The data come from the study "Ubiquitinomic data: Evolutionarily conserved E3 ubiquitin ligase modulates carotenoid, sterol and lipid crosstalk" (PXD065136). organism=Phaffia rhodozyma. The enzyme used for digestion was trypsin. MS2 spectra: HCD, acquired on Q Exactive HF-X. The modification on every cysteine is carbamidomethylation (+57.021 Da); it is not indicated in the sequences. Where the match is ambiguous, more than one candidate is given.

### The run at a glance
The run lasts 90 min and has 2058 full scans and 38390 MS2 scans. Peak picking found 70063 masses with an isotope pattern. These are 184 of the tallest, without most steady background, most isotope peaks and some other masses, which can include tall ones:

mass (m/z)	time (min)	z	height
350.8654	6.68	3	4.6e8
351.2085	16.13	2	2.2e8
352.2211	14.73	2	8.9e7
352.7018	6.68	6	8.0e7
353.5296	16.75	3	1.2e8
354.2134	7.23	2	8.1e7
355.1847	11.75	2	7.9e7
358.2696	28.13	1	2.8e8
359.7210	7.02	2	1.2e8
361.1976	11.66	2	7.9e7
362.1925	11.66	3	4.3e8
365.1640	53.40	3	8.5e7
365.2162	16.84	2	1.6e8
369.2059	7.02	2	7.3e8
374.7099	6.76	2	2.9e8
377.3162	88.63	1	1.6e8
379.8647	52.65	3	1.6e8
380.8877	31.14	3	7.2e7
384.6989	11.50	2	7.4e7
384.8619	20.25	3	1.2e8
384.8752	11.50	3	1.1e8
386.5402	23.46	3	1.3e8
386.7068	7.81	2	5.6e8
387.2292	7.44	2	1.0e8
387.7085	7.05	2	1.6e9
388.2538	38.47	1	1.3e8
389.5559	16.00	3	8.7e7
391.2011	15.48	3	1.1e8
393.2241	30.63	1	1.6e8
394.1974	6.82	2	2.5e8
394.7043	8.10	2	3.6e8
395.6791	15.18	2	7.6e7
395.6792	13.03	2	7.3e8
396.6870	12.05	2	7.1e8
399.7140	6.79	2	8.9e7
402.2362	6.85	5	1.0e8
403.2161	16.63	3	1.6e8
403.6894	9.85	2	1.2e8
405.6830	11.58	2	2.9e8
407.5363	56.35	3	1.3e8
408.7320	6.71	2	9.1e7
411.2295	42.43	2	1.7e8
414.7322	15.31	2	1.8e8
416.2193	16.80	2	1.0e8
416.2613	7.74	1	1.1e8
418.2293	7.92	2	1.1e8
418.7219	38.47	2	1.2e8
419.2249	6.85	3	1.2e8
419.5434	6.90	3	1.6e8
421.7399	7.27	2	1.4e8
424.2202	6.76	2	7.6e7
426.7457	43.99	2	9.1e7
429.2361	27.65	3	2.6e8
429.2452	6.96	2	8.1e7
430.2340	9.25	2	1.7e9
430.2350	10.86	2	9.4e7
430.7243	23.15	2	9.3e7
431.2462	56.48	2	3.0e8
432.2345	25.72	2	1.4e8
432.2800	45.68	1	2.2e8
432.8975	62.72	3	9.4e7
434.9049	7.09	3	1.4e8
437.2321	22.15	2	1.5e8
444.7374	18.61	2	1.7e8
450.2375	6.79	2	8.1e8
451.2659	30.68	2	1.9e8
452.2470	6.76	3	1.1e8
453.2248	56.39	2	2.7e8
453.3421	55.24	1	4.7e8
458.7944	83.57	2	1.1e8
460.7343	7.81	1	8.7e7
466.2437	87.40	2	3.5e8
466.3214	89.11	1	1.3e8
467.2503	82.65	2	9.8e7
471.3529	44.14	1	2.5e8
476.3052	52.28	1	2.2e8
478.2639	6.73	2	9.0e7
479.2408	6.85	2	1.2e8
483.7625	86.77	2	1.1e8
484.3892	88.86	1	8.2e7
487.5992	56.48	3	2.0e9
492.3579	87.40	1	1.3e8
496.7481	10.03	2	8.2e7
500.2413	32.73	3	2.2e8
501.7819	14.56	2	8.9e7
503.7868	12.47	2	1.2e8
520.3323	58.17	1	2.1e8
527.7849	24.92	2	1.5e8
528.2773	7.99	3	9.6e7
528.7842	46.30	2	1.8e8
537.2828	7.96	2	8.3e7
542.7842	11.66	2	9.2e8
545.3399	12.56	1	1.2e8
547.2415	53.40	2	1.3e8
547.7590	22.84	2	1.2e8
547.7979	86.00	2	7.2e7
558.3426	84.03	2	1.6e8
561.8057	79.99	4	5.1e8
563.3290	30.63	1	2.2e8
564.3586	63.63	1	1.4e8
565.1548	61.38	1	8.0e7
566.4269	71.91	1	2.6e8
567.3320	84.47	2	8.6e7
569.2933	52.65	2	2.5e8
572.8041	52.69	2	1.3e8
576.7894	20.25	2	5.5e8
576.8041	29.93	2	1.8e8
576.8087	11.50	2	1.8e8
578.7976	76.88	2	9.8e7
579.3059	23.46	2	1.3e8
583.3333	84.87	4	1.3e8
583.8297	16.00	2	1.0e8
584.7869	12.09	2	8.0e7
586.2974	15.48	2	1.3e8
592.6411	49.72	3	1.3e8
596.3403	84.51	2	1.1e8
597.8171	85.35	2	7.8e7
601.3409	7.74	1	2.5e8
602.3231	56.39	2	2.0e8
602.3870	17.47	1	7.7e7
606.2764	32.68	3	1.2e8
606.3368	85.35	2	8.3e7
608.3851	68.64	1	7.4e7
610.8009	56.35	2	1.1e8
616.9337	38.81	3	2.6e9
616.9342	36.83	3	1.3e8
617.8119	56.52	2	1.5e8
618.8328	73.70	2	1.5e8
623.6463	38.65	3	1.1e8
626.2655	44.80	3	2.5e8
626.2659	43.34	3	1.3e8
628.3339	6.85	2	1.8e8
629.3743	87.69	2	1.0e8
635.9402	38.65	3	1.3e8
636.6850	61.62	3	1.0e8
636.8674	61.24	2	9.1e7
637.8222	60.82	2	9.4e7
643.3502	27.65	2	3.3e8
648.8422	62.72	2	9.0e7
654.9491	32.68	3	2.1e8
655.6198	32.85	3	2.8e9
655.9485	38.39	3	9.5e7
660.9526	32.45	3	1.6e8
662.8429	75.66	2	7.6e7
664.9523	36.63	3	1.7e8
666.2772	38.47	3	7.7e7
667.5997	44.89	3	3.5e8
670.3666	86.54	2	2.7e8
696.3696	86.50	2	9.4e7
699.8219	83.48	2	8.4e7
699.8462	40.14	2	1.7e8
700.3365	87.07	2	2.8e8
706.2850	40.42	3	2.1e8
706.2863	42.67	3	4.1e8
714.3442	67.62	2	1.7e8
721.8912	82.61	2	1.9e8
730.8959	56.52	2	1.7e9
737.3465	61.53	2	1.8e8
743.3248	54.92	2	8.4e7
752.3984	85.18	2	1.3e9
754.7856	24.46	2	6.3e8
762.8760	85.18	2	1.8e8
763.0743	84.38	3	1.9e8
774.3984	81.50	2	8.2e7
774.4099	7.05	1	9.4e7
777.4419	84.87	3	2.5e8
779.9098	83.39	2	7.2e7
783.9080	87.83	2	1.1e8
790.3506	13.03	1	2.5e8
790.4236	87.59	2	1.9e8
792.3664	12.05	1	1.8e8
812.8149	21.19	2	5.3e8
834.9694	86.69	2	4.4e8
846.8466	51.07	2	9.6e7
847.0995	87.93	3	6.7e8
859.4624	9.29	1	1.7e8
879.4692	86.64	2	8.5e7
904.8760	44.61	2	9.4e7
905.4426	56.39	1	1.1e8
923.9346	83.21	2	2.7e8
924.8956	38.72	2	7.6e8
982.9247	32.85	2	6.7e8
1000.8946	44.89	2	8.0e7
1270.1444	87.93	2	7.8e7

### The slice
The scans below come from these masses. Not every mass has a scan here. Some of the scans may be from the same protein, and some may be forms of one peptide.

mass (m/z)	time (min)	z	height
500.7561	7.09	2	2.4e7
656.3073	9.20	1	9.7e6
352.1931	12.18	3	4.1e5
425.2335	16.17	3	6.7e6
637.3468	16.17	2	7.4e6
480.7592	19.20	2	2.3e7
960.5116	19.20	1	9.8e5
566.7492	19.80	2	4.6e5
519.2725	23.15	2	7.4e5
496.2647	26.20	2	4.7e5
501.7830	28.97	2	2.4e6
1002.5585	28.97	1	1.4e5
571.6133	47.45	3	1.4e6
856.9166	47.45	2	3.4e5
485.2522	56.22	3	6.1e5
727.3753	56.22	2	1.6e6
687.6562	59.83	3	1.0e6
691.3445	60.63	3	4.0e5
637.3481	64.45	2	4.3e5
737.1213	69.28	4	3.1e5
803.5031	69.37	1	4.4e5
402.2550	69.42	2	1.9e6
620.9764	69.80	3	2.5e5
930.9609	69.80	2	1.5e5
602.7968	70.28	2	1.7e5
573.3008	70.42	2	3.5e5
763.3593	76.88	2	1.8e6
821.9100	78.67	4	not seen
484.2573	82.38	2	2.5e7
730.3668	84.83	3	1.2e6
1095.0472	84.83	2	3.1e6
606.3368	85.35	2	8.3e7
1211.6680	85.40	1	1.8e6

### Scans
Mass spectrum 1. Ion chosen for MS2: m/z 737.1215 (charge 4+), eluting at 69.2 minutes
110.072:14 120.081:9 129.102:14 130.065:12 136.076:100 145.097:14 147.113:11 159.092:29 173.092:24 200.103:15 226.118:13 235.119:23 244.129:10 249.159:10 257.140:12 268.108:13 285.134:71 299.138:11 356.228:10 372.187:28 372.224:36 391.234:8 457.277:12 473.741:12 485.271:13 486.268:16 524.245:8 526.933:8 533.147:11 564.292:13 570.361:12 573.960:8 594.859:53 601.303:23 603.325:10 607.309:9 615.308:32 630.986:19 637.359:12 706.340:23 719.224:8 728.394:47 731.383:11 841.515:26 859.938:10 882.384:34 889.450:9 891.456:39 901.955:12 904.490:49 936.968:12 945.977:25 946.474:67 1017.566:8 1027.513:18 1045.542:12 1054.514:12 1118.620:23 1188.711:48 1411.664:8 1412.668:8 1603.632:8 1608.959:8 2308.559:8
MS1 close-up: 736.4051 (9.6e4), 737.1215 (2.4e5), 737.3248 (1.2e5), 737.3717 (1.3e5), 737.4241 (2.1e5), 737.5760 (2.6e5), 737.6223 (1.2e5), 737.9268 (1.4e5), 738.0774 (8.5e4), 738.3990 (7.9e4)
Assigned peaks:
m/z 147.113: y1 +K
m/z 372.224: y3 +PQ
m/z 486.268: y4 +N
m/z 615.308: y5 +E
m/z 728.394: y6 +I
m/z 891.456: y7 +Y
m/z 1054.514: y8 +Y
m/z 524.245: b5
m/z 1411.664: b13
m/z 706.340: b13++
m/z 859.938: b16++ +PPI
m/z 607.309: b17+++ +T
m/z 945.977: b18++ +A
m/z 630.986: b18+++
m/z 1027.513: b19++ +Y
m/z 129.102: y1-H2O
m/z 901.955: b17-NH3++
m/z 936.968: b18-H2O++
m/z 110.072: imm(H)
m/z 136.076: imm(Y)
m/z 946.474: b18++ M+1
m/z 1412.668: b13 M+1
Ranked matches: {"GDTHLAVEQVSHHPPITAYYIENPQK via the M+1 peak": "90%"}

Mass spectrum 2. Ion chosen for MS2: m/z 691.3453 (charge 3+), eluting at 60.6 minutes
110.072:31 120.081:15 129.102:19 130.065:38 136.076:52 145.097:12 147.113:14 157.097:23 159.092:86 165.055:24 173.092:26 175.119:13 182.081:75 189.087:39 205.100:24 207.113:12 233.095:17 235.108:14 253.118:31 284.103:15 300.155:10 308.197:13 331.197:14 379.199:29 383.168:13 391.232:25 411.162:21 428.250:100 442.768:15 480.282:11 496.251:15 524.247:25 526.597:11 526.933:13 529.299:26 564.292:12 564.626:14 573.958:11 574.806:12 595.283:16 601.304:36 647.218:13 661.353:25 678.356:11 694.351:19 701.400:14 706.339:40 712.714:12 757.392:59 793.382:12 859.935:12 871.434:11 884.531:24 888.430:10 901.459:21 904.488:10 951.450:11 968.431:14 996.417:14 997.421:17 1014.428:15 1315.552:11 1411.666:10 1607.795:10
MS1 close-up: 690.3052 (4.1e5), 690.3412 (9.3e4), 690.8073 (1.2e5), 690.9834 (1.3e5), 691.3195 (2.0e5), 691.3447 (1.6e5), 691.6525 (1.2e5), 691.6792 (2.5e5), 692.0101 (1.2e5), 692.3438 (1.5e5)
Assigned peaks:
m/z 182.081: y1 +Y
m/z 253.118: y2 +A
m/z 661.353: y6
m/z 411.162: b4
m/z 524.247: b5 +L
m/z 595.283: b6 +A
m/z 694.351: b7 +V
m/z 951.450: b9 +EQ
m/z 1411.666: b13
m/z 706.339: b13++
m/z 859.935: b16++ +PPI
m/z 235.108: y2-H2O
m/z 901.459: b17-H2O++
m/z 383.168: a4
m/z 496.251: a5
m/z 300.155: int. AVE
m/z 308.197: int. PPI
m/z 480.282: int. PPITA
m/z 110.072: imm(H)
m/z 136.076: imm(Y)
Ranked matches: {"GDTHLAVEQVSHHPPITAY": "99%"}

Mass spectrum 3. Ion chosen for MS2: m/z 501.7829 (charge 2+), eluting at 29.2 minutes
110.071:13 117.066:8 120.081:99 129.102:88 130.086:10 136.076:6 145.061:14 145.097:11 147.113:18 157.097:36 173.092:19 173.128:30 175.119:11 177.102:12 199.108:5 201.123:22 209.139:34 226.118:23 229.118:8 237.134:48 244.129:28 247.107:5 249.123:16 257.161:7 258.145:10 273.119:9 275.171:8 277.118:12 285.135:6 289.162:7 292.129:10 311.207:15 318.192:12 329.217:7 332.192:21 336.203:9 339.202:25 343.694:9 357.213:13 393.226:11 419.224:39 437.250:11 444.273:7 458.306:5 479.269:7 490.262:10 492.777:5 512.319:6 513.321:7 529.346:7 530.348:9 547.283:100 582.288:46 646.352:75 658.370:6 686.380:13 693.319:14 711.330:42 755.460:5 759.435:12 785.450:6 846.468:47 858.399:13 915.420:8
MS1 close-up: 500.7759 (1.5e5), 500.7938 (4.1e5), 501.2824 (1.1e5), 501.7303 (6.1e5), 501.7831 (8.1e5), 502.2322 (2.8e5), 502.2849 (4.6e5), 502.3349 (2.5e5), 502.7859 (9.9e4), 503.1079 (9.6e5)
Assigned peaks:
m/z 147.113: y1 +K
m/z 275.171: y2 +Q
m/z 332.192: y3 +G
m/z 419.224: y4 +S
m/z 490.262: y5 +A
m/z 547.283: y6 +G
m/z 646.352: y7 +V
m/z 759.435: y8 +L
m/z 846.468: y9 +S
m/z 157.097: b2 +GV
m/z 244.129: b3 +S
m/z 357.213: b4 +L
m/z 130.086: y1-NH3
m/z 257.161: y2-H2O
m/z 258.145: y2-NH3
m/z 226.118: b3-H2O
m/z 339.202: b4-H2O
m/z 129.102: a2
m/z 329.217: a4
m/z 492.777: p-H2O++
m/z 117.066: int. SG-CO
m/z 145.061: int. SG
m/z 173.128: int. SL-CO
m/z 201.123: int. SL
m/z 273.119: int. SGQ
Ranked matches: {"GVSLVGASGQK": "99%"}

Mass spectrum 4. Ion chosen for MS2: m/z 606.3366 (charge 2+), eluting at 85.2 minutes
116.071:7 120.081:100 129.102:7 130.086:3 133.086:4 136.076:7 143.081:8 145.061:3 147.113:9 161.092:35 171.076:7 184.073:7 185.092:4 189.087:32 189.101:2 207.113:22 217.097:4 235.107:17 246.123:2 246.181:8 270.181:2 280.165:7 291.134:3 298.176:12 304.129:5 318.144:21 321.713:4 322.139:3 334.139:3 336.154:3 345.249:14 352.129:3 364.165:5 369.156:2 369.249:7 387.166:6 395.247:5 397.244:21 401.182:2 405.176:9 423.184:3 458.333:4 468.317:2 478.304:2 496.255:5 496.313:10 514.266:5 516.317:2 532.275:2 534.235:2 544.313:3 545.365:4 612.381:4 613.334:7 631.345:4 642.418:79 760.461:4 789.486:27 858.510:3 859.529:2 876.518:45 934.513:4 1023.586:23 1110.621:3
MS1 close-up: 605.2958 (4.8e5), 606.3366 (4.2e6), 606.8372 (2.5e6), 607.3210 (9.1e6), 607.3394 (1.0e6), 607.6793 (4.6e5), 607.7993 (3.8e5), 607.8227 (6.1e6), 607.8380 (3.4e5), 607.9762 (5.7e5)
Assigned peaks:
m/z 147.113: y1 +K
m/z 246.181: y2 +V
m/z 345.249: y3 +V
m/z 458.333: y4 +I
m/z 545.365: y5 +S
m/z 642.418: y6 +P
m/z 321.713: y6++
m/z 789.486: y7 +F
m/z 395.247: y7++
m/z 876.518: y8 +S
m/z 1023.586: y9 +F
m/z 1110.621: y10 +S
m/z 189.087: b2 +TS
m/z 336.154: b3 +F
m/z 423.184: b4 +S
m/z 129.102: y1-H2O
m/z 130.086: y1-NH3
m/z 858.510: y8-H2O
m/z 171.076: b2-H2O
m/z 318.144: b3-H2O
m/z 405.176: b4-H2O
m/z 161.092: a2
m/z 185.092: int. PS
m/z 207.113: int. SF-CO
m/z 217.097: int. SF-H2O
m/z 235.107: int. SF
m/z 280.165: int. PSI-H2O
m/z 298.176: int. PSI
m/z 304.129: int. SFS-H2O
m/z 322.139: int. SFS
m/z 397.244: int. PSIV
m/z 496.313: int. PSIVV
m/z 120.081: imm(F)
Ranked matches: {"TSFSFPSIVVK": "99%"}

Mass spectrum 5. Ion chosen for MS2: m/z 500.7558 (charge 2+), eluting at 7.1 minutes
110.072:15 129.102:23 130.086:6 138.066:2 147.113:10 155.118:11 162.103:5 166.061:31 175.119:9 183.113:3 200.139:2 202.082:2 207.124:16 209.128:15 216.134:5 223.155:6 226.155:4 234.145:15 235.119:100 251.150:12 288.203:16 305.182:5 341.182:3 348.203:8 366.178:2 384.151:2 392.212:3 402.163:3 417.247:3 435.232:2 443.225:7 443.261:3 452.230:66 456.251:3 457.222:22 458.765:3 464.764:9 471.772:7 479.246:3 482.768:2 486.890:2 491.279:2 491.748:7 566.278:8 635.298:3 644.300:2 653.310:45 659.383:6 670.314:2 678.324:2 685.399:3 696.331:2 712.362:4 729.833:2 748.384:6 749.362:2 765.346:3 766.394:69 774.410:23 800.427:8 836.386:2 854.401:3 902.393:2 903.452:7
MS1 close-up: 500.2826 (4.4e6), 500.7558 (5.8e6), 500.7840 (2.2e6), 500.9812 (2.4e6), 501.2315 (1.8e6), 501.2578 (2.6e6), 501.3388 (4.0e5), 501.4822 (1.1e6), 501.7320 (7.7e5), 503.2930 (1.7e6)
Assigned peaks:
m/z 147.113: y1 +K
m/z 234.145: y2 +S
m/z 305.182: y3 +A
m/z 392.212: y4 +S
m/z 479.246: y5 +S
m/z 566.278: y6 +S
m/z 653.310: y7 +S
m/z 766.394: y8 +L
m/z 903.452: y9 +H
m/z 452.230: y9++
m/z 235.119: b2 +PH
m/z 348.203: b3 +L
m/z 435.232: b4 +S
m/z 696.331: b7 +SSS
m/z 854.401: b9 +AS
m/z 129.102: y1-H2O
m/z 130.086: y1-NH3
m/z 216.134: y2-H2O
m/z 635.298: y7-H2O
m/z 748.384: y8-H2O
m/z 443.225: y9-H2O++
m/z 678.324: b7-H2O
m/z 749.362: b8-H2O
m/z 836.386: b9-H2O
m/z 207.124: a2
m/z 491.748: p-H2O++
m/z 223.155: int. HL-CO
m/z 251.150: int. HL
m/z 110.072: imm(H)
Ranked matches: {"PHLSSSSASK": "99%"}

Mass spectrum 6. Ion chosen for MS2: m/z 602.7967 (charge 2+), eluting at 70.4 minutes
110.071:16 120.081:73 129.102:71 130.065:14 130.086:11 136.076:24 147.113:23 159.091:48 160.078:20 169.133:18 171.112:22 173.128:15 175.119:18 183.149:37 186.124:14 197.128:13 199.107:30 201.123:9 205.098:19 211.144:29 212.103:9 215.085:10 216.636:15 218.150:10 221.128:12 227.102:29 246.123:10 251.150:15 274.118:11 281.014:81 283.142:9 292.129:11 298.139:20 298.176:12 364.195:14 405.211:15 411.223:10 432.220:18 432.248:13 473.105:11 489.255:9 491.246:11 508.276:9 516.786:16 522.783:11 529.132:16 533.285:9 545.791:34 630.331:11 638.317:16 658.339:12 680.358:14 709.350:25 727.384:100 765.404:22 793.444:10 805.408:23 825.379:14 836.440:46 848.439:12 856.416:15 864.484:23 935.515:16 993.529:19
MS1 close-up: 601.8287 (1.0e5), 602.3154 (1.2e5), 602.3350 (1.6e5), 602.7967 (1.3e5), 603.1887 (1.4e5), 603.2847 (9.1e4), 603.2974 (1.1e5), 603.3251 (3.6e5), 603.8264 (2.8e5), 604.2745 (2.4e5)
Assigned peaks:
m/z 175.119: y1 +R
m/z 630.331: y5
m/z 727.384: y6 +P
m/z 364.195: y6++
m/z 205.098: b2 +FG
m/z 292.129: b3 +S
m/z 274.118: b3-H2O
m/z 120.081: imm(F)
m/z 159.091: imm(W)
Ranked matches: {"FGSWPNLNNR": "99%"}

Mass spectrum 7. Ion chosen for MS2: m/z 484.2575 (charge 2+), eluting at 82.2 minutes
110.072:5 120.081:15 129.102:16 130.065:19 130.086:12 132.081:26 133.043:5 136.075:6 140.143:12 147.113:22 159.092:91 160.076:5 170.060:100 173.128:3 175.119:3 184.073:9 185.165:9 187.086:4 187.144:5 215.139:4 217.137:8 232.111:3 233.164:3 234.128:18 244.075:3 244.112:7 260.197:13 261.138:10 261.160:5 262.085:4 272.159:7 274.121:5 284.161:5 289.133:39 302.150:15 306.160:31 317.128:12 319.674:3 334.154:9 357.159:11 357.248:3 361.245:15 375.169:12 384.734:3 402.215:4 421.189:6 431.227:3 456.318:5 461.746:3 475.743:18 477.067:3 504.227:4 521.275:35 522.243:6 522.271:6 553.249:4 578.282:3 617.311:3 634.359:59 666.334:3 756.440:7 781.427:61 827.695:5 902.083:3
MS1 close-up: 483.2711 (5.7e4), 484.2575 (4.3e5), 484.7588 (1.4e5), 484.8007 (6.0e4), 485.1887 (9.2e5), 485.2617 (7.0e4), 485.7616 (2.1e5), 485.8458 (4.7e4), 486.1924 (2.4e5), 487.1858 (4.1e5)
Assigned peaks:
m/z 147.113: y1 +K
m/z 260.197: y2 +L
m/z 361.245: y3 +T
m/z 521.275: y4 +C
m/z 261.138: y4++
m/z 634.359: y5 +I
m/z 781.427: y6 +F
m/z 334.154: b2 +WF
m/z 129.102: y1-H2O
m/z 130.086: y1-NH3
m/z 306.160: a2
m/z 475.743: p-NH3++
m/z 187.144: int. TL-CO
m/z 215.139: int. TL
m/z 233.164: int. FI-CO
m/z 244.075: int. CT-H2O
m/z 261.160: int. FI
m/z 262.085: int. CT
m/z 274.121: int. IC
m/z 357.159: int. ICT-H2O
m/z 375.169: int. ICT
m/z 421.189: int. FIC
m/z 120.081: imm(F)
m/z 133.043: imm(C(cam))
m/z 159.092: imm(W)
Ranked matches: {"WFICTLK": "99%"}

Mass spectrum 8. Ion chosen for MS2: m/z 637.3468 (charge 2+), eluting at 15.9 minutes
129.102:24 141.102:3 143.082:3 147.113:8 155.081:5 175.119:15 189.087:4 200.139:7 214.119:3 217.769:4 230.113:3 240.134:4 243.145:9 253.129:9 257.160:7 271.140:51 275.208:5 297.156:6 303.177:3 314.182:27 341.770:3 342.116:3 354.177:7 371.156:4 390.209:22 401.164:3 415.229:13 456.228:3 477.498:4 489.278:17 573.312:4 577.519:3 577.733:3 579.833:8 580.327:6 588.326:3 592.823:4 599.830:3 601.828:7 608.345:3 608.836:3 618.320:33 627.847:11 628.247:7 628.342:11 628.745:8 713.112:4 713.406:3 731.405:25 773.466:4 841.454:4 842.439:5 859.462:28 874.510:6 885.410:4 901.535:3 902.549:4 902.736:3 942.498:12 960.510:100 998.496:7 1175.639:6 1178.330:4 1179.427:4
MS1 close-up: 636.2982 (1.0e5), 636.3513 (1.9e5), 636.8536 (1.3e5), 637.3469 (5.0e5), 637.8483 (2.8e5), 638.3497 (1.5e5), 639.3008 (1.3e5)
Assigned peaks:
m/z 175.119: y1 +R
m/z 303.177: y2 +Q
m/z 390.209: y3 +S
m/z 489.278: y4 +V
m/z 618.320: y5 +E
m/z 731.405: y6 +I
m/z 859.462: y7 +Q
m/z 960.510: y8 +T
m/z 601.828: y9++ +K(gg)
m/z 314.182: b2 +AK(gg)
m/z 415.229: b3 +T
m/z 841.454: y7-H2O
m/z 842.439: y7-NH3
m/z 942.498: y8-H2O
m/z 592.823: y9-H2O++
m/z 297.156: b2-NH3
m/z 628.342: p-H2O++
m/z 230.113: int. TQ
Ranked matches: {"AK(gg)TQIEVSQR": "99%"}

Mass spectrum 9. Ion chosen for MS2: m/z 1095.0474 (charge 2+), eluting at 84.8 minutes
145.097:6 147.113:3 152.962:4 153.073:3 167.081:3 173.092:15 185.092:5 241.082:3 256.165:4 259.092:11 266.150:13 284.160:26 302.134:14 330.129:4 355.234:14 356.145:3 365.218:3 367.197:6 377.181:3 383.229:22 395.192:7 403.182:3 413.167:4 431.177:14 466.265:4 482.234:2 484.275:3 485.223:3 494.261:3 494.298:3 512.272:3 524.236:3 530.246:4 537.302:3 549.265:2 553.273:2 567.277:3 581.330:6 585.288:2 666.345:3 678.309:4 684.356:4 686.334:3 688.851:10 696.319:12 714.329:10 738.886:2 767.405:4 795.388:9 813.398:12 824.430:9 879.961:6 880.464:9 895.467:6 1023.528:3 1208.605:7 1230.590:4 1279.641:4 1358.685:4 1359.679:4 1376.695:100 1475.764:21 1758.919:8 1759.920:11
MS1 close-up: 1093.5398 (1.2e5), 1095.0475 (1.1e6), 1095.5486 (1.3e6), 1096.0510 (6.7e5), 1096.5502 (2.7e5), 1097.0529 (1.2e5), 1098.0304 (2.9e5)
Assigned peaks:
m/z 147.113: y1 +K
m/z 494.298: y4 +SFI
m/z 581.330: y5 +S
m/z 767.405: y6 +W
m/z 824.430: y7 +G
m/z 895.467: y8 +A
m/z 1023.528: y9 +Q
m/z 1208.605: y11 +GQ
m/z 1279.641: y12 +A
m/z 1376.695: y13 +P
m/z 688.851: y13++
m/z 1475.764: y14 +V
m/z 1758.919: y17 +PSV
m/z 879.961: y17++
m/z 173.092: b2 +TA
m/z 302.134: b3 +E
m/z 431.177: b4 +E
m/z 714.329: b7 +PSV
m/z 813.398: b8 +V
m/z 1358.685: y13-H2O
m/z 1359.679: y13-NH3
m/z 413.167: b4-H2O
m/z 696.319: b7-H2O
m/z 795.388: b8-H2O
m/z 145.097: a2
m/z 403.182: a4
m/z 686.334: a7
m/z 167.081: int. PS-H2O
m/z 185.092: int. PS
m/z 241.082: int. EE-H2O
m/z 259.092: int. EE
m/z 266.150: int. PSV-H2O
m/z 284.160: int. PSV
m/z 330.129: int. AEE
m/z 356.145: int. EEP
m/z 383.229: int. PSVV
m/z 482.234: int. PAGQQ
m/z 553.273: int. PAGQQA
m/z 880.464: y17++ M+1
m/z 1759.920: y17 M+1
Ranked matches: {"TAEEPSVVPAGQQAGWSSFIK": "99%"}

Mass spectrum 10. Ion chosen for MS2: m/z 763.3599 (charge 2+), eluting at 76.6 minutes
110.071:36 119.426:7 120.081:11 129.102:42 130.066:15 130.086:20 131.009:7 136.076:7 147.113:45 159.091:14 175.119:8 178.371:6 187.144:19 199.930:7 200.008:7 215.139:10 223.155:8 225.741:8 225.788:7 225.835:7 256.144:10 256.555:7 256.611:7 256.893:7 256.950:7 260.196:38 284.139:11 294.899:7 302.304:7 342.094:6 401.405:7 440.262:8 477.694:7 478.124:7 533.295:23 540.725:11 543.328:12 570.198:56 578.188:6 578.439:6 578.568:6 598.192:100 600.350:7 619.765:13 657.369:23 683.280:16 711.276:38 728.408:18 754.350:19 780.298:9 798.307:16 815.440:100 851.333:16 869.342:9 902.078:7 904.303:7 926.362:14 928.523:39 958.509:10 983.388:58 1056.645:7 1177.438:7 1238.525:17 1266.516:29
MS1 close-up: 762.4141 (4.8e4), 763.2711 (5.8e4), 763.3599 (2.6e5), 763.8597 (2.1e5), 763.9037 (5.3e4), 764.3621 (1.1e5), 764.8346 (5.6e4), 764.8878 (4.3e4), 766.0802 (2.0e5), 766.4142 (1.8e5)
Assigned peaks: no assignments
Ranked matches: none found

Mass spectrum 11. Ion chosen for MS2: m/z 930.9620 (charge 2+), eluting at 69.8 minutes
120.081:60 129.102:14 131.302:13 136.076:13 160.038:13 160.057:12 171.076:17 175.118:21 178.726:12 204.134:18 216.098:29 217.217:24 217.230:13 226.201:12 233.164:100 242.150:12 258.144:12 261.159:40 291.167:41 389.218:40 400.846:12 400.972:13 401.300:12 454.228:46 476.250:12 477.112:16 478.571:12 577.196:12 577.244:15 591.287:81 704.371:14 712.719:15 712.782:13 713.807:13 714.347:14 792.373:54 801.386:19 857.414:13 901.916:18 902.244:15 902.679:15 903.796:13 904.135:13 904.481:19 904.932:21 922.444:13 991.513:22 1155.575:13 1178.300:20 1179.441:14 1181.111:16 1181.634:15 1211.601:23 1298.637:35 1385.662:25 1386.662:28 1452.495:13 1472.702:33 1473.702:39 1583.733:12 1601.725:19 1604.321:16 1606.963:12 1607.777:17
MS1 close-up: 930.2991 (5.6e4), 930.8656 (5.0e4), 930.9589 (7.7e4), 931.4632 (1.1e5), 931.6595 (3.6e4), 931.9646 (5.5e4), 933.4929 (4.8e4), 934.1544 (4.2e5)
Assigned peaks:
m/z 204.134: y2 +GK
m/z 291.167: y3 +S
m/z 454.228: y4 +Y
m/z 591.287: y5 +H
m/z 704.371: y6 +I
m/z 904.481: y8 +SL
m/z 991.513: y9 +S
m/z 1211.601: y11 +GY
m/z 1298.637: y12 +S
m/z 1385.662: y13 +S
m/z 1472.702: y14 +S
m/z 857.414: y16++ +IQ
m/z 261.159: b2 +FI
m/z 389.218: b3 +Q
m/z 476.250: b4 +S
m/z 129.102: y1-H2O
m/z 1583.733: y15-NH3
m/z 792.373: y15-NH3++
m/z 233.164: a2
m/z 922.444: p-NH3++
m/z 216.098: int. QS
m/z 242.150: int. IQ
m/z 120.081: imm(F)
m/z 136.076: imm(Y)
m/z 1386.662: y13 M+1
m/z 1473.702: y14 M+1
Ranked matches: {"FIQSSSGYSSLIHYSGK": "99%"}

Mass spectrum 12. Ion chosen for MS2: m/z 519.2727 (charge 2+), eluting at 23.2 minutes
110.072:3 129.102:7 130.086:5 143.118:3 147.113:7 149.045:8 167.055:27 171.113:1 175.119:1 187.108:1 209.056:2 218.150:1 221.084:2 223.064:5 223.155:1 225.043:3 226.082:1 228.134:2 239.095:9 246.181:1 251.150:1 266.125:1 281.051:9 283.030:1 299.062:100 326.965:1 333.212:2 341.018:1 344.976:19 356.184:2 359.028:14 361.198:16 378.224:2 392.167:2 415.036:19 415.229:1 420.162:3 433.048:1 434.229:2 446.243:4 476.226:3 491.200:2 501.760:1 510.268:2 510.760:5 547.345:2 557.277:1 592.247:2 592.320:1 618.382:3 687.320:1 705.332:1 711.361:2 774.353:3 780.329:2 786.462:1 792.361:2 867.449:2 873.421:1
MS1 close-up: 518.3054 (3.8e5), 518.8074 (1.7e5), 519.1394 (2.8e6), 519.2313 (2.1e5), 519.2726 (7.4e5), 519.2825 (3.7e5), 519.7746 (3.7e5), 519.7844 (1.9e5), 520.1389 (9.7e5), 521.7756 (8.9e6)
Assigned peaks:
m/z 147.113: y1 +K
m/z 246.181: y2 +V
m/z 333.212: y3 +S
m/z 547.345: y5 +TL
m/z 618.382: y6 +A
m/z 378.224: y7++ +H
m/z 226.082: b2 +(pyro)-QN
m/z 420.162: b4 +GH
m/z 491.200: b5 +A
m/z 592.247: b6 +T
m/z 705.332: b7 +L
m/z 792.361: b8 +S
m/z 129.102: y1-H2O
m/z 130.086: y1-NH3
m/z 209.056: b2-NH3
m/z 687.320: b7-H2O
m/z 774.353: b8-H2O
m/z 873.421: b9-H2O
m/z 392.167: a4
m/z 510.268: p-H2O++
m/z 510.760: p-NH3++
m/z 110.072: imm(H)
Ranked matches: {"(pyro)-QNGHATLSVK": "99%"}

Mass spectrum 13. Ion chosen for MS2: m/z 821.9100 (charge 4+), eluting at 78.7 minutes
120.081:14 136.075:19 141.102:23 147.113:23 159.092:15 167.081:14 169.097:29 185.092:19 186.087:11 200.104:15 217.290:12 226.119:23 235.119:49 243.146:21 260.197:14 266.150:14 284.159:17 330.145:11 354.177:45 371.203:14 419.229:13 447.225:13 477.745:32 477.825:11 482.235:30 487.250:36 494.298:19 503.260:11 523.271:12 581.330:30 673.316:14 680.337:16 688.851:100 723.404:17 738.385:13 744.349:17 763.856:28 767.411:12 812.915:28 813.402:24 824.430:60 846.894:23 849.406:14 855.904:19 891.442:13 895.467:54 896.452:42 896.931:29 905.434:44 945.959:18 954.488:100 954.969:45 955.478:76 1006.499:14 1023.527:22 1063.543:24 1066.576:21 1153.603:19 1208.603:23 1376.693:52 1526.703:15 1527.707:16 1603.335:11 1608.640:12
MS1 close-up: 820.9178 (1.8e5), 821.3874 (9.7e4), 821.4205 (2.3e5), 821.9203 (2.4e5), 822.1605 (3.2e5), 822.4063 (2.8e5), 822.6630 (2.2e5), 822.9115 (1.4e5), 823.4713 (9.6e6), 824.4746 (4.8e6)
Compared with scan 9, this peptide measures about 1095.53 Da heavier. Recurring here: that scan's y5, y6, y7, y8, y9, y11, y13 and y13++. Shifted by that mass: scan 9's b4 to 1526.703 (b14 here).
Assigned peaks:
m/z 147.113: y1 +K
m/z 260.197: y2 +I
m/z 494.298: y4 +SF
m/z 581.330: y5 +S
m/z 767.411: y6 +W
m/z 824.430: y7 +G
m/z 895.467: y8 +A
m/z 1023.527: y9 +Q
m/z 1208.603: y11 +GQ
m/z 1376.693: y13 +PA
m/z 688.851: y13++
m/z 738.385: y14++ +V
m/z 235.119: b2 +PH
m/z 1526.703: b14
m/z 763.856: b14++
m/z 855.904: b16++ +PS
m/z 905.434: b17++ +V
m/z 954.969: b18++ +V
m/z 1006.499: y9-NH3
m/z 503.260: y9-H2O++
m/z 680.337: y13-NH3++
m/z 846.894: b16-H2O++
m/z 945.959: b18-H2O++
m/z 141.102: int. PA-CO
m/z 167.081: int. PS-H2O
m/z 169.097: int. PA
m/z 185.092: int. PS
m/z 186.087: int. GQ
m/z 200.104: int. QA
m/z 226.119: int. PAG
m/z 266.150: int. PSV-H2O
m/z 284.159: int. PSV
m/z 354.177: int. PAGQ
m/z 482.235: int. PAGQQ
m/z 120.081: imm(F)
m/z 159.092: imm(W)
m/z 955.478: b18++ M+1
m/z 1527.707: b14 M+1
Ranked matches: {"PHLSSSSASK(gg)TAEEPSVVPAGQQAGWSSFIK": "90%"}

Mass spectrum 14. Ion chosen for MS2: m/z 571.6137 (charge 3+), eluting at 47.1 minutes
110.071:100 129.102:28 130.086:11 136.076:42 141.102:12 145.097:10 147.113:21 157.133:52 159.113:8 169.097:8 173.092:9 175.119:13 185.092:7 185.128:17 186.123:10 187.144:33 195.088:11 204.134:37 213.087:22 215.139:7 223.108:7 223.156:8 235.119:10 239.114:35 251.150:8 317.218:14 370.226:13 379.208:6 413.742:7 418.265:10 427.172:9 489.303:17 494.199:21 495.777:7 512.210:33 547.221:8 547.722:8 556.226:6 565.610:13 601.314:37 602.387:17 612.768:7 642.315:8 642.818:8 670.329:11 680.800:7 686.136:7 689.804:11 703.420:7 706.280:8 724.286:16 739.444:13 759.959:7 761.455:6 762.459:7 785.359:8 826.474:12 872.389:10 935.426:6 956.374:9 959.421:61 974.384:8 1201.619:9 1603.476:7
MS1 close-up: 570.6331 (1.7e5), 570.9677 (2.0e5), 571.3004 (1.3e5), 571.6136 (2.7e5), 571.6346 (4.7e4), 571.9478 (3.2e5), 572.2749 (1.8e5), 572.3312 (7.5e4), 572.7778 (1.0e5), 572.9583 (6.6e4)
Assigned peaks:
m/z 147.113: y1 +K
m/z 204.134: y2 +G
m/z 317.218: y3 +L
m/z 159.113: y3++
m/z 418.265: y4 +T
m/z 489.303: y5 +A
m/z 602.387: y6 +L
m/z 739.444: y7 +H
m/z 370.226: y7++
m/z 826.474: y8 +S
m/z 413.742: y8++
m/z 1201.619: y11 +PDY
m/z 601.314: y11++
m/z 239.114: b2 +HT
m/z 512.210: b5 +ASD
m/z 724.286: b7 +PD
m/z 974.384: b9 +YS
m/z 556.226: b10++ +H
m/z 612.768: b11++ +L
m/z 129.102: y1-H2O
m/z 130.086: y1-NH3
m/z 186.123: y2-H2O
m/z 494.199: b5-H2O
m/z 706.280: b7-H2O
m/z 956.374: b9-H2O
m/z 547.221: b10-H2O++
m/z 689.804: b13-H2O++
m/z 565.610: p-H2O+++
m/z 145.097: int. TA-CO
m/z 157.133: int. LA-CO
m/z 173.092: int. TA
m/z 185.092: int. DP-CO
m/z 185.128: int. LA
m/z 187.144: int. TL-CO
m/z 213.087: int. DP
m/z 215.139: int. TL
m/z 223.156: int. HL-CO
m/z 251.150: int. HL
m/z 110.071: imm(H)
m/z 136.076: imm(Y)
m/z 547.722: b10-H2O++ M+1
Ranked matches: {"HTASDPDYSHLATLGK": "99%"}

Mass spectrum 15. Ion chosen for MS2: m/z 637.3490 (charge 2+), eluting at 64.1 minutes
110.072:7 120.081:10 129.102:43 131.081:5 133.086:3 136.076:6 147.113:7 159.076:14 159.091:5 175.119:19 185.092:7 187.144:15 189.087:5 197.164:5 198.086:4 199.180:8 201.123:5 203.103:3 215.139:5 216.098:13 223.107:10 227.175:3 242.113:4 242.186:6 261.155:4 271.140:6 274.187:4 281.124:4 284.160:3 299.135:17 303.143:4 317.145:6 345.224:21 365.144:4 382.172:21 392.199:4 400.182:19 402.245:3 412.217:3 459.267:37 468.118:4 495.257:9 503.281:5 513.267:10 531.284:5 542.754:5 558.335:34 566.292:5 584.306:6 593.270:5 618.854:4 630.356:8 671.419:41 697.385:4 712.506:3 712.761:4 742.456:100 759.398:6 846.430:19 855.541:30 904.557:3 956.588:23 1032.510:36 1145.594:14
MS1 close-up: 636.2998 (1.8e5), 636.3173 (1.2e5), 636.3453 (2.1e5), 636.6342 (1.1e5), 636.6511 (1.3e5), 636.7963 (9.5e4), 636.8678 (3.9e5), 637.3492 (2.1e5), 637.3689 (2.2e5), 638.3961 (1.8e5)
Assigned peaks:
m/z 175.119: y1 +R
m/z 345.224: y3 +GI
m/z 531.284: y5 +AD
m/z 630.356: y6 +V
m/z 759.398: y7 +E
m/z 846.430: y8 +S
m/z 1032.510: y9 +W
m/z 1145.594: y10 +L
m/z 242.186: b2 +KL
m/z 159.091: imm(W)
Ranked matches: {"KLWSEVADGIR": "99%"}
Further peaks fit a co-eluting peptide: TGGTTIALVGQVR, 2+, precursor 636.87. Ions: b2 159.076, b3 216.098, y2 274.187, b4 317.145, y3 402.245, y4 459.267, y5 558.335, y6 671.419, y7 742.456, y8 855.541, y9 956.588

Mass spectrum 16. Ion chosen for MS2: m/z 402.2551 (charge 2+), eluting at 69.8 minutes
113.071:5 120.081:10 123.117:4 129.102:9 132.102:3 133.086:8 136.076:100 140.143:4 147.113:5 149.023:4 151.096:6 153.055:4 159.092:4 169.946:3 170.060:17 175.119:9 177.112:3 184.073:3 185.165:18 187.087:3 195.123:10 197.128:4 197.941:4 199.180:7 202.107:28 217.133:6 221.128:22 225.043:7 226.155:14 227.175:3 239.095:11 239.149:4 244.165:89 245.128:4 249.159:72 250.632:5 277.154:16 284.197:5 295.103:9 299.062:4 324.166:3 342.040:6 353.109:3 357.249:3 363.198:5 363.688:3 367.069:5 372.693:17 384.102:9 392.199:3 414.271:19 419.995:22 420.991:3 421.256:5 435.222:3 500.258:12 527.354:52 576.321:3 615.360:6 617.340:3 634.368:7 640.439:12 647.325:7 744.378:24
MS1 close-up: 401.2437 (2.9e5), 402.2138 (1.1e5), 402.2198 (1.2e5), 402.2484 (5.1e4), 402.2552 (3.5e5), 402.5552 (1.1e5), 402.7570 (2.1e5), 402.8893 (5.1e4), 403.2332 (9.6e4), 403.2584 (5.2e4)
Assigned peaks:
m/z 147.113: y1 +K
m/z 244.165: y2 +P
m/z 357.249: y3 +L
m/z 414.271: y4 +G
m/z 527.354: y5 +I
m/z 640.439: y6 +L
m/z 277.154: b2 +YL
m/z 129.102: y1-H2O
m/z 226.155: y2-H2O
m/z 249.159: a2
m/z 199.180: int. LI-CO
m/z 227.175: int. LI
m/z 284.197: int. LIG
m/z 136.076: imm(Y)
Ranked matches: {"YLIGLPK": "99%"}
Further peaks fit a co-eluting peptide: VITFPFHTSR, 3+, precursor 402.22. Ions: y1 175.119, y3 363.198, y4 500.258, y5 647.325, y6 744.378

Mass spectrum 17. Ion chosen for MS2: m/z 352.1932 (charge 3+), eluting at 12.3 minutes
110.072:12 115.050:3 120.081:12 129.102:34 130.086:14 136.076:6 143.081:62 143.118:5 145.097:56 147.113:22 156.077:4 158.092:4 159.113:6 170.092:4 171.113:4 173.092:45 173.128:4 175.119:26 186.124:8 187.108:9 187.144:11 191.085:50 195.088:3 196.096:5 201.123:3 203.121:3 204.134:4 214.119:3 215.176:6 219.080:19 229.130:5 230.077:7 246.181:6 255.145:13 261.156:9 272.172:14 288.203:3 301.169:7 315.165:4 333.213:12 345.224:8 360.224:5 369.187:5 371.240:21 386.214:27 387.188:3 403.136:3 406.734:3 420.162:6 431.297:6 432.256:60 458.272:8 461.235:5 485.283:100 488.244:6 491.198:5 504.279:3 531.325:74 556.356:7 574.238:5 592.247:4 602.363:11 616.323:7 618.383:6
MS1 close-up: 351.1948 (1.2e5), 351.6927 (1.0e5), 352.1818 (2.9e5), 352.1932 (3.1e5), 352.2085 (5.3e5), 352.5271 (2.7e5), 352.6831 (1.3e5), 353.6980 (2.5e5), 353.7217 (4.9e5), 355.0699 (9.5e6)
Compared with scan 12, the neutral mass is about 17.03 Da heavier. The peaks in common include that scan's y1, y2, y3 and y6.
Assigned peaks:
m/z 147.113: y1 +K
m/z 246.181: y2 +V
m/z 333.213: y3 +S
m/z 618.383: y6 +ATL
m/z 406.734: y8++ +GH
m/z 129.102: y1-H2O
m/z 130.086: y1-NH3
m/z 420.162: b4-NH3
m/z 491.198: b5-NH3
m/z 592.247: b6-NH3
m/z 110.072: imm(H)
Ranked matches: {"QNGHATLSVK": "90%"}

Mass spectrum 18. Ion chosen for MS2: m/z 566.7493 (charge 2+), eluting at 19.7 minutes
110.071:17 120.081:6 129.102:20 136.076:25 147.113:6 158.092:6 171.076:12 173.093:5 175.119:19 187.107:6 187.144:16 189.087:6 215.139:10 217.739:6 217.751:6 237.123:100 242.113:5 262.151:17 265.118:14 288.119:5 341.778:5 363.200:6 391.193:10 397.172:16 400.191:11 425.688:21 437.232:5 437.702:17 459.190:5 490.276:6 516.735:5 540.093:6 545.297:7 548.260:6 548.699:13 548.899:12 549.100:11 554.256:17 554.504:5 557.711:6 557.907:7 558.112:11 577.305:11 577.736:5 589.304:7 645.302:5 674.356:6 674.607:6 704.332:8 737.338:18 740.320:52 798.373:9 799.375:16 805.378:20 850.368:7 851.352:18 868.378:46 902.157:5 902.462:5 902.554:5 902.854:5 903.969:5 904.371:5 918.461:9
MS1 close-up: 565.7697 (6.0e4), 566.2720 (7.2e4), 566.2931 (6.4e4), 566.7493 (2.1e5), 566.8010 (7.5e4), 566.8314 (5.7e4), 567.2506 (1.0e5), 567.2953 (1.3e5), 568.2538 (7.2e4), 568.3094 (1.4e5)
Assigned peaks:
m/z 175.119: y1 +R
m/z 262.151: y2 +S
m/z 391.193: y3 +E
m/z 554.256: y4 +Y
m/z 740.320: y6 +GE
m/z 868.378: y7 +Q
m/z 265.118: b2 +TY
m/z 158.092: y1-NH3
m/z 850.368: y7-H2O
m/z 851.352: y7-NH3
m/z 425.688: y7-H2O++
m/z 237.123: a2
m/z 136.076: imm(Y)
Ranked matches: {"TYQGEYESR": "99%"}

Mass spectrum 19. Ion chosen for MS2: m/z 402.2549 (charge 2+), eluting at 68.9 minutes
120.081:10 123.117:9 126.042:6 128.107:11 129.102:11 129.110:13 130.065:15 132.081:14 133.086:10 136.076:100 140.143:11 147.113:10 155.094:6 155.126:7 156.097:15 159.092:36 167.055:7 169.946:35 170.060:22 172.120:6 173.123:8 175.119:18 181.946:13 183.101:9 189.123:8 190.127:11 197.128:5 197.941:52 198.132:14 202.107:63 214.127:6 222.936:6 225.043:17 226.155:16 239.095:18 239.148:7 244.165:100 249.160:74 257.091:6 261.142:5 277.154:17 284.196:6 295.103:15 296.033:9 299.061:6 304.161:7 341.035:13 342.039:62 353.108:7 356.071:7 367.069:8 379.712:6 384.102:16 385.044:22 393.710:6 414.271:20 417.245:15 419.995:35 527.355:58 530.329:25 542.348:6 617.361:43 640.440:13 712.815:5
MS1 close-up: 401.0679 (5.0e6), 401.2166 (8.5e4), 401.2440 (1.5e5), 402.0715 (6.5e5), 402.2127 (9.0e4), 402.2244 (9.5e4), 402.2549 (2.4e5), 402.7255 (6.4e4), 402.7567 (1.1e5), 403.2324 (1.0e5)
Same precursor as scan 16. Shared peaks include scan 16's b2, y1, y2, y4, y5 and y6.
Assigned peaks:
m/z 147.113: y1 +K
m/z 244.165: y2 +P
m/z 414.271: y4 +GL
m/z 527.355: y5 +I
m/z 640.440: y6 +L
m/z 277.154: b2 +YL
m/z 129.102: y1-H2O
m/z 226.155: y2-H2O
m/z 249.160: a2
m/z 284.196: int. LIG
m/z 136.076: imm(Y)
Ranked matches: {"YLIGLPK": "95%"}

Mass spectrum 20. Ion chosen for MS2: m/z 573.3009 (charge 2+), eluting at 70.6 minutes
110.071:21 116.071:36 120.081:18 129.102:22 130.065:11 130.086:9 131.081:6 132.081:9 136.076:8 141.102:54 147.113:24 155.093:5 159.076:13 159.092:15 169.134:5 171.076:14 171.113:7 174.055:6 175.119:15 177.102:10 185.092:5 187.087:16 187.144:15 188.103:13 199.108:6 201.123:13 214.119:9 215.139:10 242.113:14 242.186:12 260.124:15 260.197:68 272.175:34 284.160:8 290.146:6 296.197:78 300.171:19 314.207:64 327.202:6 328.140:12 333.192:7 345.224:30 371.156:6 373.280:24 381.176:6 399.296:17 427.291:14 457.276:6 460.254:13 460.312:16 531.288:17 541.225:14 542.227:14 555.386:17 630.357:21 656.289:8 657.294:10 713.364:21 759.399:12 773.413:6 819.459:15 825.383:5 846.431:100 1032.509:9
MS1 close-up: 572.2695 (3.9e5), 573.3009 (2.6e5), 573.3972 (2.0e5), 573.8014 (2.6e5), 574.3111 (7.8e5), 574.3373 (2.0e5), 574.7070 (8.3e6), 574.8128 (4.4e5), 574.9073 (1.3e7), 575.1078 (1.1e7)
Against scan 15, the neutral mass is about 128.10 Da lighter. Recurring here: scan 15's y1, y3, y5, y6, y7, y8 and y9.
Assigned peaks:
m/z 175.119: y1 +R
m/z 345.224: y3 +GI
m/z 460.254: y4 +D
m/z 531.288: y5 +A
m/z 630.357: y6 +V
m/z 759.399: y7 +E
m/z 846.431: y8 +S
m/z 1032.509: y9 +W
m/z 300.171: b2 +LW
m/z 272.175: a2
m/z 159.092: imm(W)
Ranked matches: {"LWSEVADGIR": "99%"}

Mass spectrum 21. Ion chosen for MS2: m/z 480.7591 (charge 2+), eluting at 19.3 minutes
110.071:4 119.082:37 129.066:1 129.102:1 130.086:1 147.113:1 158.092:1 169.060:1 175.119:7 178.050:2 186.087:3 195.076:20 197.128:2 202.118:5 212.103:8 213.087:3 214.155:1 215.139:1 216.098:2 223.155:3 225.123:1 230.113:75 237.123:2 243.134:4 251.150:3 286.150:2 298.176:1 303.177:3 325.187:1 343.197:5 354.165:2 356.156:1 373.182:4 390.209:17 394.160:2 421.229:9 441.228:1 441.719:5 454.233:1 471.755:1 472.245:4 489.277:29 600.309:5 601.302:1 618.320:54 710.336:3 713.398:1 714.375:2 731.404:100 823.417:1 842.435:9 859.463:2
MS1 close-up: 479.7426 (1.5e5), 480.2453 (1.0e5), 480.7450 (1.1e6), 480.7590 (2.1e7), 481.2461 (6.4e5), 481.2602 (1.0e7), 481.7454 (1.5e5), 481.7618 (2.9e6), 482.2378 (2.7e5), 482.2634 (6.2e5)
Compared with scan 8, this peptide measures about 313.18 Da lighter. The peaks in common include that scan's y1, y2, y3, y4, y5, y6 and y7.
Assigned peaks:
m/z 175.119: y1 +R
m/z 303.177: y2 +Q
m/z 390.209: y3 +S
m/z 489.277: y4 +V
m/z 618.320: y5 +E
m/z 731.404: y6 +I
m/z 859.463: y7 +Q
m/z 230.113: b2 +TQ
m/z 343.197: b3 +I
m/z 158.092: y1-NH3
m/z 286.150: y2-NH3
m/z 373.182: y3-NH3
m/z 600.309: y5-H2O
m/z 713.398: y6-H2O
m/z 714.375: y6-NH3
m/z 842.435: y7-NH3
m/z 421.229: y7-H2O++
m/z 212.103: b2-H2O
m/z 213.087: b2-NH3
m/z 325.187: b3-H2O
m/z 454.233: b4-H2O
m/z 202.118: a2
m/z 471.755: p-H2O++
m/z 215.139: int. IE-CO
m/z 216.098: int. SQ
m/z 225.123: int. IE-H2O
m/z 243.134: int. IE
Ranked matches: {"TQIEVSQR": "99%"}

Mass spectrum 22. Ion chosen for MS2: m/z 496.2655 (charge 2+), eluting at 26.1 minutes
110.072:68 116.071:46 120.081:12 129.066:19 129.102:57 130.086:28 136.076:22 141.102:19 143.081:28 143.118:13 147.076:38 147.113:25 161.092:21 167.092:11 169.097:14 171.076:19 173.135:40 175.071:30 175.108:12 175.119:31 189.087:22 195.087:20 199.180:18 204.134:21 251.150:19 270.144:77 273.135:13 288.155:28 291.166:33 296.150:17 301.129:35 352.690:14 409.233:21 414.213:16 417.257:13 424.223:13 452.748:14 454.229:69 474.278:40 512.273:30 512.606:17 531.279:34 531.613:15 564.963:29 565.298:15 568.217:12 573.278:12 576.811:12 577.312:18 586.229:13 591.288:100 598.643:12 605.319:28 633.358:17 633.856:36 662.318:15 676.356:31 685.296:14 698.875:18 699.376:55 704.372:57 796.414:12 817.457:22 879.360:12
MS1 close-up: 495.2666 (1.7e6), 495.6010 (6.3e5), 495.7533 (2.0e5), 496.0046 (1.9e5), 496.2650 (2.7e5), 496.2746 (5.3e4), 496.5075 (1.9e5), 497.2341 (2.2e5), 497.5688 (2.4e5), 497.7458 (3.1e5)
Relative to scan 11, the neutral mass is about 869.39 Da lighter. The peaks in common include scan 11's y2, y3, y4, y5 and y6.
Assigned peaks:
m/z 147.113: y1 +K
m/z 204.134: y2 +G
m/z 291.166: y3 +S
m/z 454.229: y4 +Y
m/z 591.288: y5 +H
m/z 296.150: y5++
m/z 704.372: y6 +I
m/z 352.690: y6++
m/z 817.457: y7 +L
m/z 409.233: y7++
m/z 452.748: y8++ +S
m/z 175.071: b2 +SS
m/z 288.155: b3 +L
m/z 129.102: y1-H2O
m/z 130.086: y1-NH3
m/z 573.278: y5-H2O
m/z 270.144: b3-H2O
m/z 147.076: a2
m/z 251.150: int. IH
m/z 273.135: int. HY-CO
m/z 301.129: int. HY
m/z 414.213: int. IHY
m/z 110.072: imm(H)
m/z 136.076: imm(Y)
Ranked matches: {"SSLIHYSGK": "99%"}

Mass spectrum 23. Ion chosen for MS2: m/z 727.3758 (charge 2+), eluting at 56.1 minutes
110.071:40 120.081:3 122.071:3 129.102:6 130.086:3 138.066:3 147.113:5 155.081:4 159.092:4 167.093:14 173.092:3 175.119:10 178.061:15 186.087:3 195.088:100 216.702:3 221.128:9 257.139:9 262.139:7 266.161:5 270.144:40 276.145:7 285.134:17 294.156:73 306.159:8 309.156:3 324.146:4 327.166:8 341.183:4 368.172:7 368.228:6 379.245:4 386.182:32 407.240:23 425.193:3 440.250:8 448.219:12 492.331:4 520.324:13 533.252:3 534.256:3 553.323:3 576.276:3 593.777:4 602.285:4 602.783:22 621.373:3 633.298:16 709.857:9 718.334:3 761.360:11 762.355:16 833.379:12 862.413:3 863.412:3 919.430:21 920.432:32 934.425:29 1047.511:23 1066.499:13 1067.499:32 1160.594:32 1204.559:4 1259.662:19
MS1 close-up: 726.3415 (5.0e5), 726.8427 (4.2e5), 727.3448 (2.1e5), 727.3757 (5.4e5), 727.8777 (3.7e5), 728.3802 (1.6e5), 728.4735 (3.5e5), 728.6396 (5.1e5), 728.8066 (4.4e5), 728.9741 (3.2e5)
Assigned peaks:
m/z 147.113: y1 +K
m/z 262.139: y2 +D
m/z 448.219: y3 +W
m/z 576.276: y4 +Q
m/z 633.298: y5 +G
m/z 833.379: y7 +AE
m/z 934.425: y8 +T
m/z 1047.511: y9 +L
m/z 1160.594: y10 +L
m/z 1259.662: y11 +V
m/z 195.088: b2 +GH
m/z 294.156: b3 +V
m/z 407.240: b4 +L
m/z 520.324: b5 +L
m/z 621.373: b6 +T
m/z 129.102: y1-H2O
m/z 130.086: y1-NH3
m/z 276.145: b3-H2O
m/z 167.093: a2
m/z 266.161: a3
m/z 379.245: a4
m/z 492.331: a5
m/z 155.081: int. TA-H2O
m/z 173.092: int. TA
m/z 186.087: int. GQ
m/z 110.071: imm(H)
m/z 159.092: imm(W)
Ranked matches: {"GHVLLTAEGQWDK": "99%"}

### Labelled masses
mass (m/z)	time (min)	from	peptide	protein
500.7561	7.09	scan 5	PHLSSSSASK	Oxysterol-binding protein (A0A0F7SVL9)
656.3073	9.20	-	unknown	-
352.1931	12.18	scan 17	QNGHATLSVK	Oxysterol-binding protein (A0A0F7SVL9)
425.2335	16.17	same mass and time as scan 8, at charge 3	AK(gg)TQIEVSQR	Oxysterol-binding protein (A0A0F7SVL9)
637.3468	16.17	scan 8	AK(gg)TQIEVSQR	Oxysterol-binding protein (A0A0F7SVL9)
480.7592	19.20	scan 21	TQIEVSQR	Oxysterol-binding protein (A0A0F7SVL9)
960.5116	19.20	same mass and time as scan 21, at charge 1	TQIEVSQR	Oxysterol-binding protein (A0A0F7SVL9)
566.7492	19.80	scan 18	TYQGEYESR	Oxysterol-binding protein (A0A0F7SVL9)
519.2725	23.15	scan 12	(pyro)-QNGHATLSVK	Oxysterol-binding protein (A0A0F7SVL9)
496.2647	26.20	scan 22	SSLIHYSGK	Oxysterol-binding protein (A0A0F7SVL9)
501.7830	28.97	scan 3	GVSLVGASGQK	Oxysterol-binding protein (A0A0F7SVL9)
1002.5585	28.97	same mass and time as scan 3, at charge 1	GVSLVGASGQK	Oxysterol-binding protein (A0A0F7SVL9)
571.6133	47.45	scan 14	HTASDPDYSHLATLGK	Oxysterol-binding protein (A0A0F7SVL9)
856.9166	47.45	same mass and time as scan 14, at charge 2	HTASDPDYSHLATLGK	Oxysterol-binding protein (A0A0F7SVL9)
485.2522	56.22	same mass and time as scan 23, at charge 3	GHVLLTAEGQWDK	Oxysterol-binding protein (A0A0F7SVL9)
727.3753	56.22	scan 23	GHVLLTAEGQWDK	Oxysterol-binding protein (A0A0F7SVL9)
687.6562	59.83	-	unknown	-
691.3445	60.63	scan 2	GDTHLAVEQVSHHPPITAY	Oxysterol-binding protein (A0A0F7SVL9)
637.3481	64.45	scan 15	KLWSEVADGIR	Oxysterol-binding protein (A0A0F7SVL9)
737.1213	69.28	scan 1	GDTHLAVEQVSHHPPITAYYIENPQK via the M+1 peak	Oxysterol-binding protein (A0A0F7SVL9)
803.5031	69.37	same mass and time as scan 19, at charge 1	YLIGLPK	Oxysterol-binding protein (A0A0F7SVL9)
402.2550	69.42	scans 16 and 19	YLIGLPK	Oxysterol-binding protein (A0A0F7SVL9)
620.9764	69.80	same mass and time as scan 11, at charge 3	FIQSSSGYSSLIHYSGK	Oxysterol-binding protein (A0A0F7SVL9)
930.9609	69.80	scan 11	FIQSSSGYSSLIHYSGK	Oxysterol-binding protein (A0A0F7SVL9)
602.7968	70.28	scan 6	FGSWPNLNNR	Oxysterol-binding protein (A0A0F7SVL9)
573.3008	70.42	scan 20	LWSEVADGIR	Oxysterol-binding protein (A0A0F7SVL9)
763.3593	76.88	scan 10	unknown	-
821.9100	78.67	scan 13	PHLSSSSASK(gg)TAEEPSVVPAGQQAGWSSFIK	Oxysterol-binding protein (A0A0F7SVL9)
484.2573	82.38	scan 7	WFICTLK	Oxysterol-binding protein (A0A0F7SVL9)
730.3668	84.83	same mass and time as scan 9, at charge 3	TAEEPSVVPAGQQAGWSSFIK	Oxysterol-binding protein (A0A0F7SVL9)
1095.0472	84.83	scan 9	TAEEPSVVPAGQQAGWSSFIK	Oxysterol-binding protein (A0A0F7SVL9)
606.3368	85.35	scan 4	TSFSFPSIVVK	Oxysterol-binding protein (A0A0F7SVL9)
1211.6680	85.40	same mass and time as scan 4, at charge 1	TSFSFPSIVVK	Oxysterol-binding protein (A0A0F7SVL9)

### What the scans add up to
- Scans 1, 2, 3, 4, 5, 6, 7, 8, 9, 11, 12, 13, 14, 15, 16, 17, 18, 19, 20, 21, 22 and 23: 20 peptides of Oxysterol-binding protein (A0A0F7SVL9, Phaffia rhodozyma). These scans cover residues 2-32, 89-95, 121-188, 197-203, 223-239, 258-270, 297-316, 326-335 and 355-370 of its 393 residues.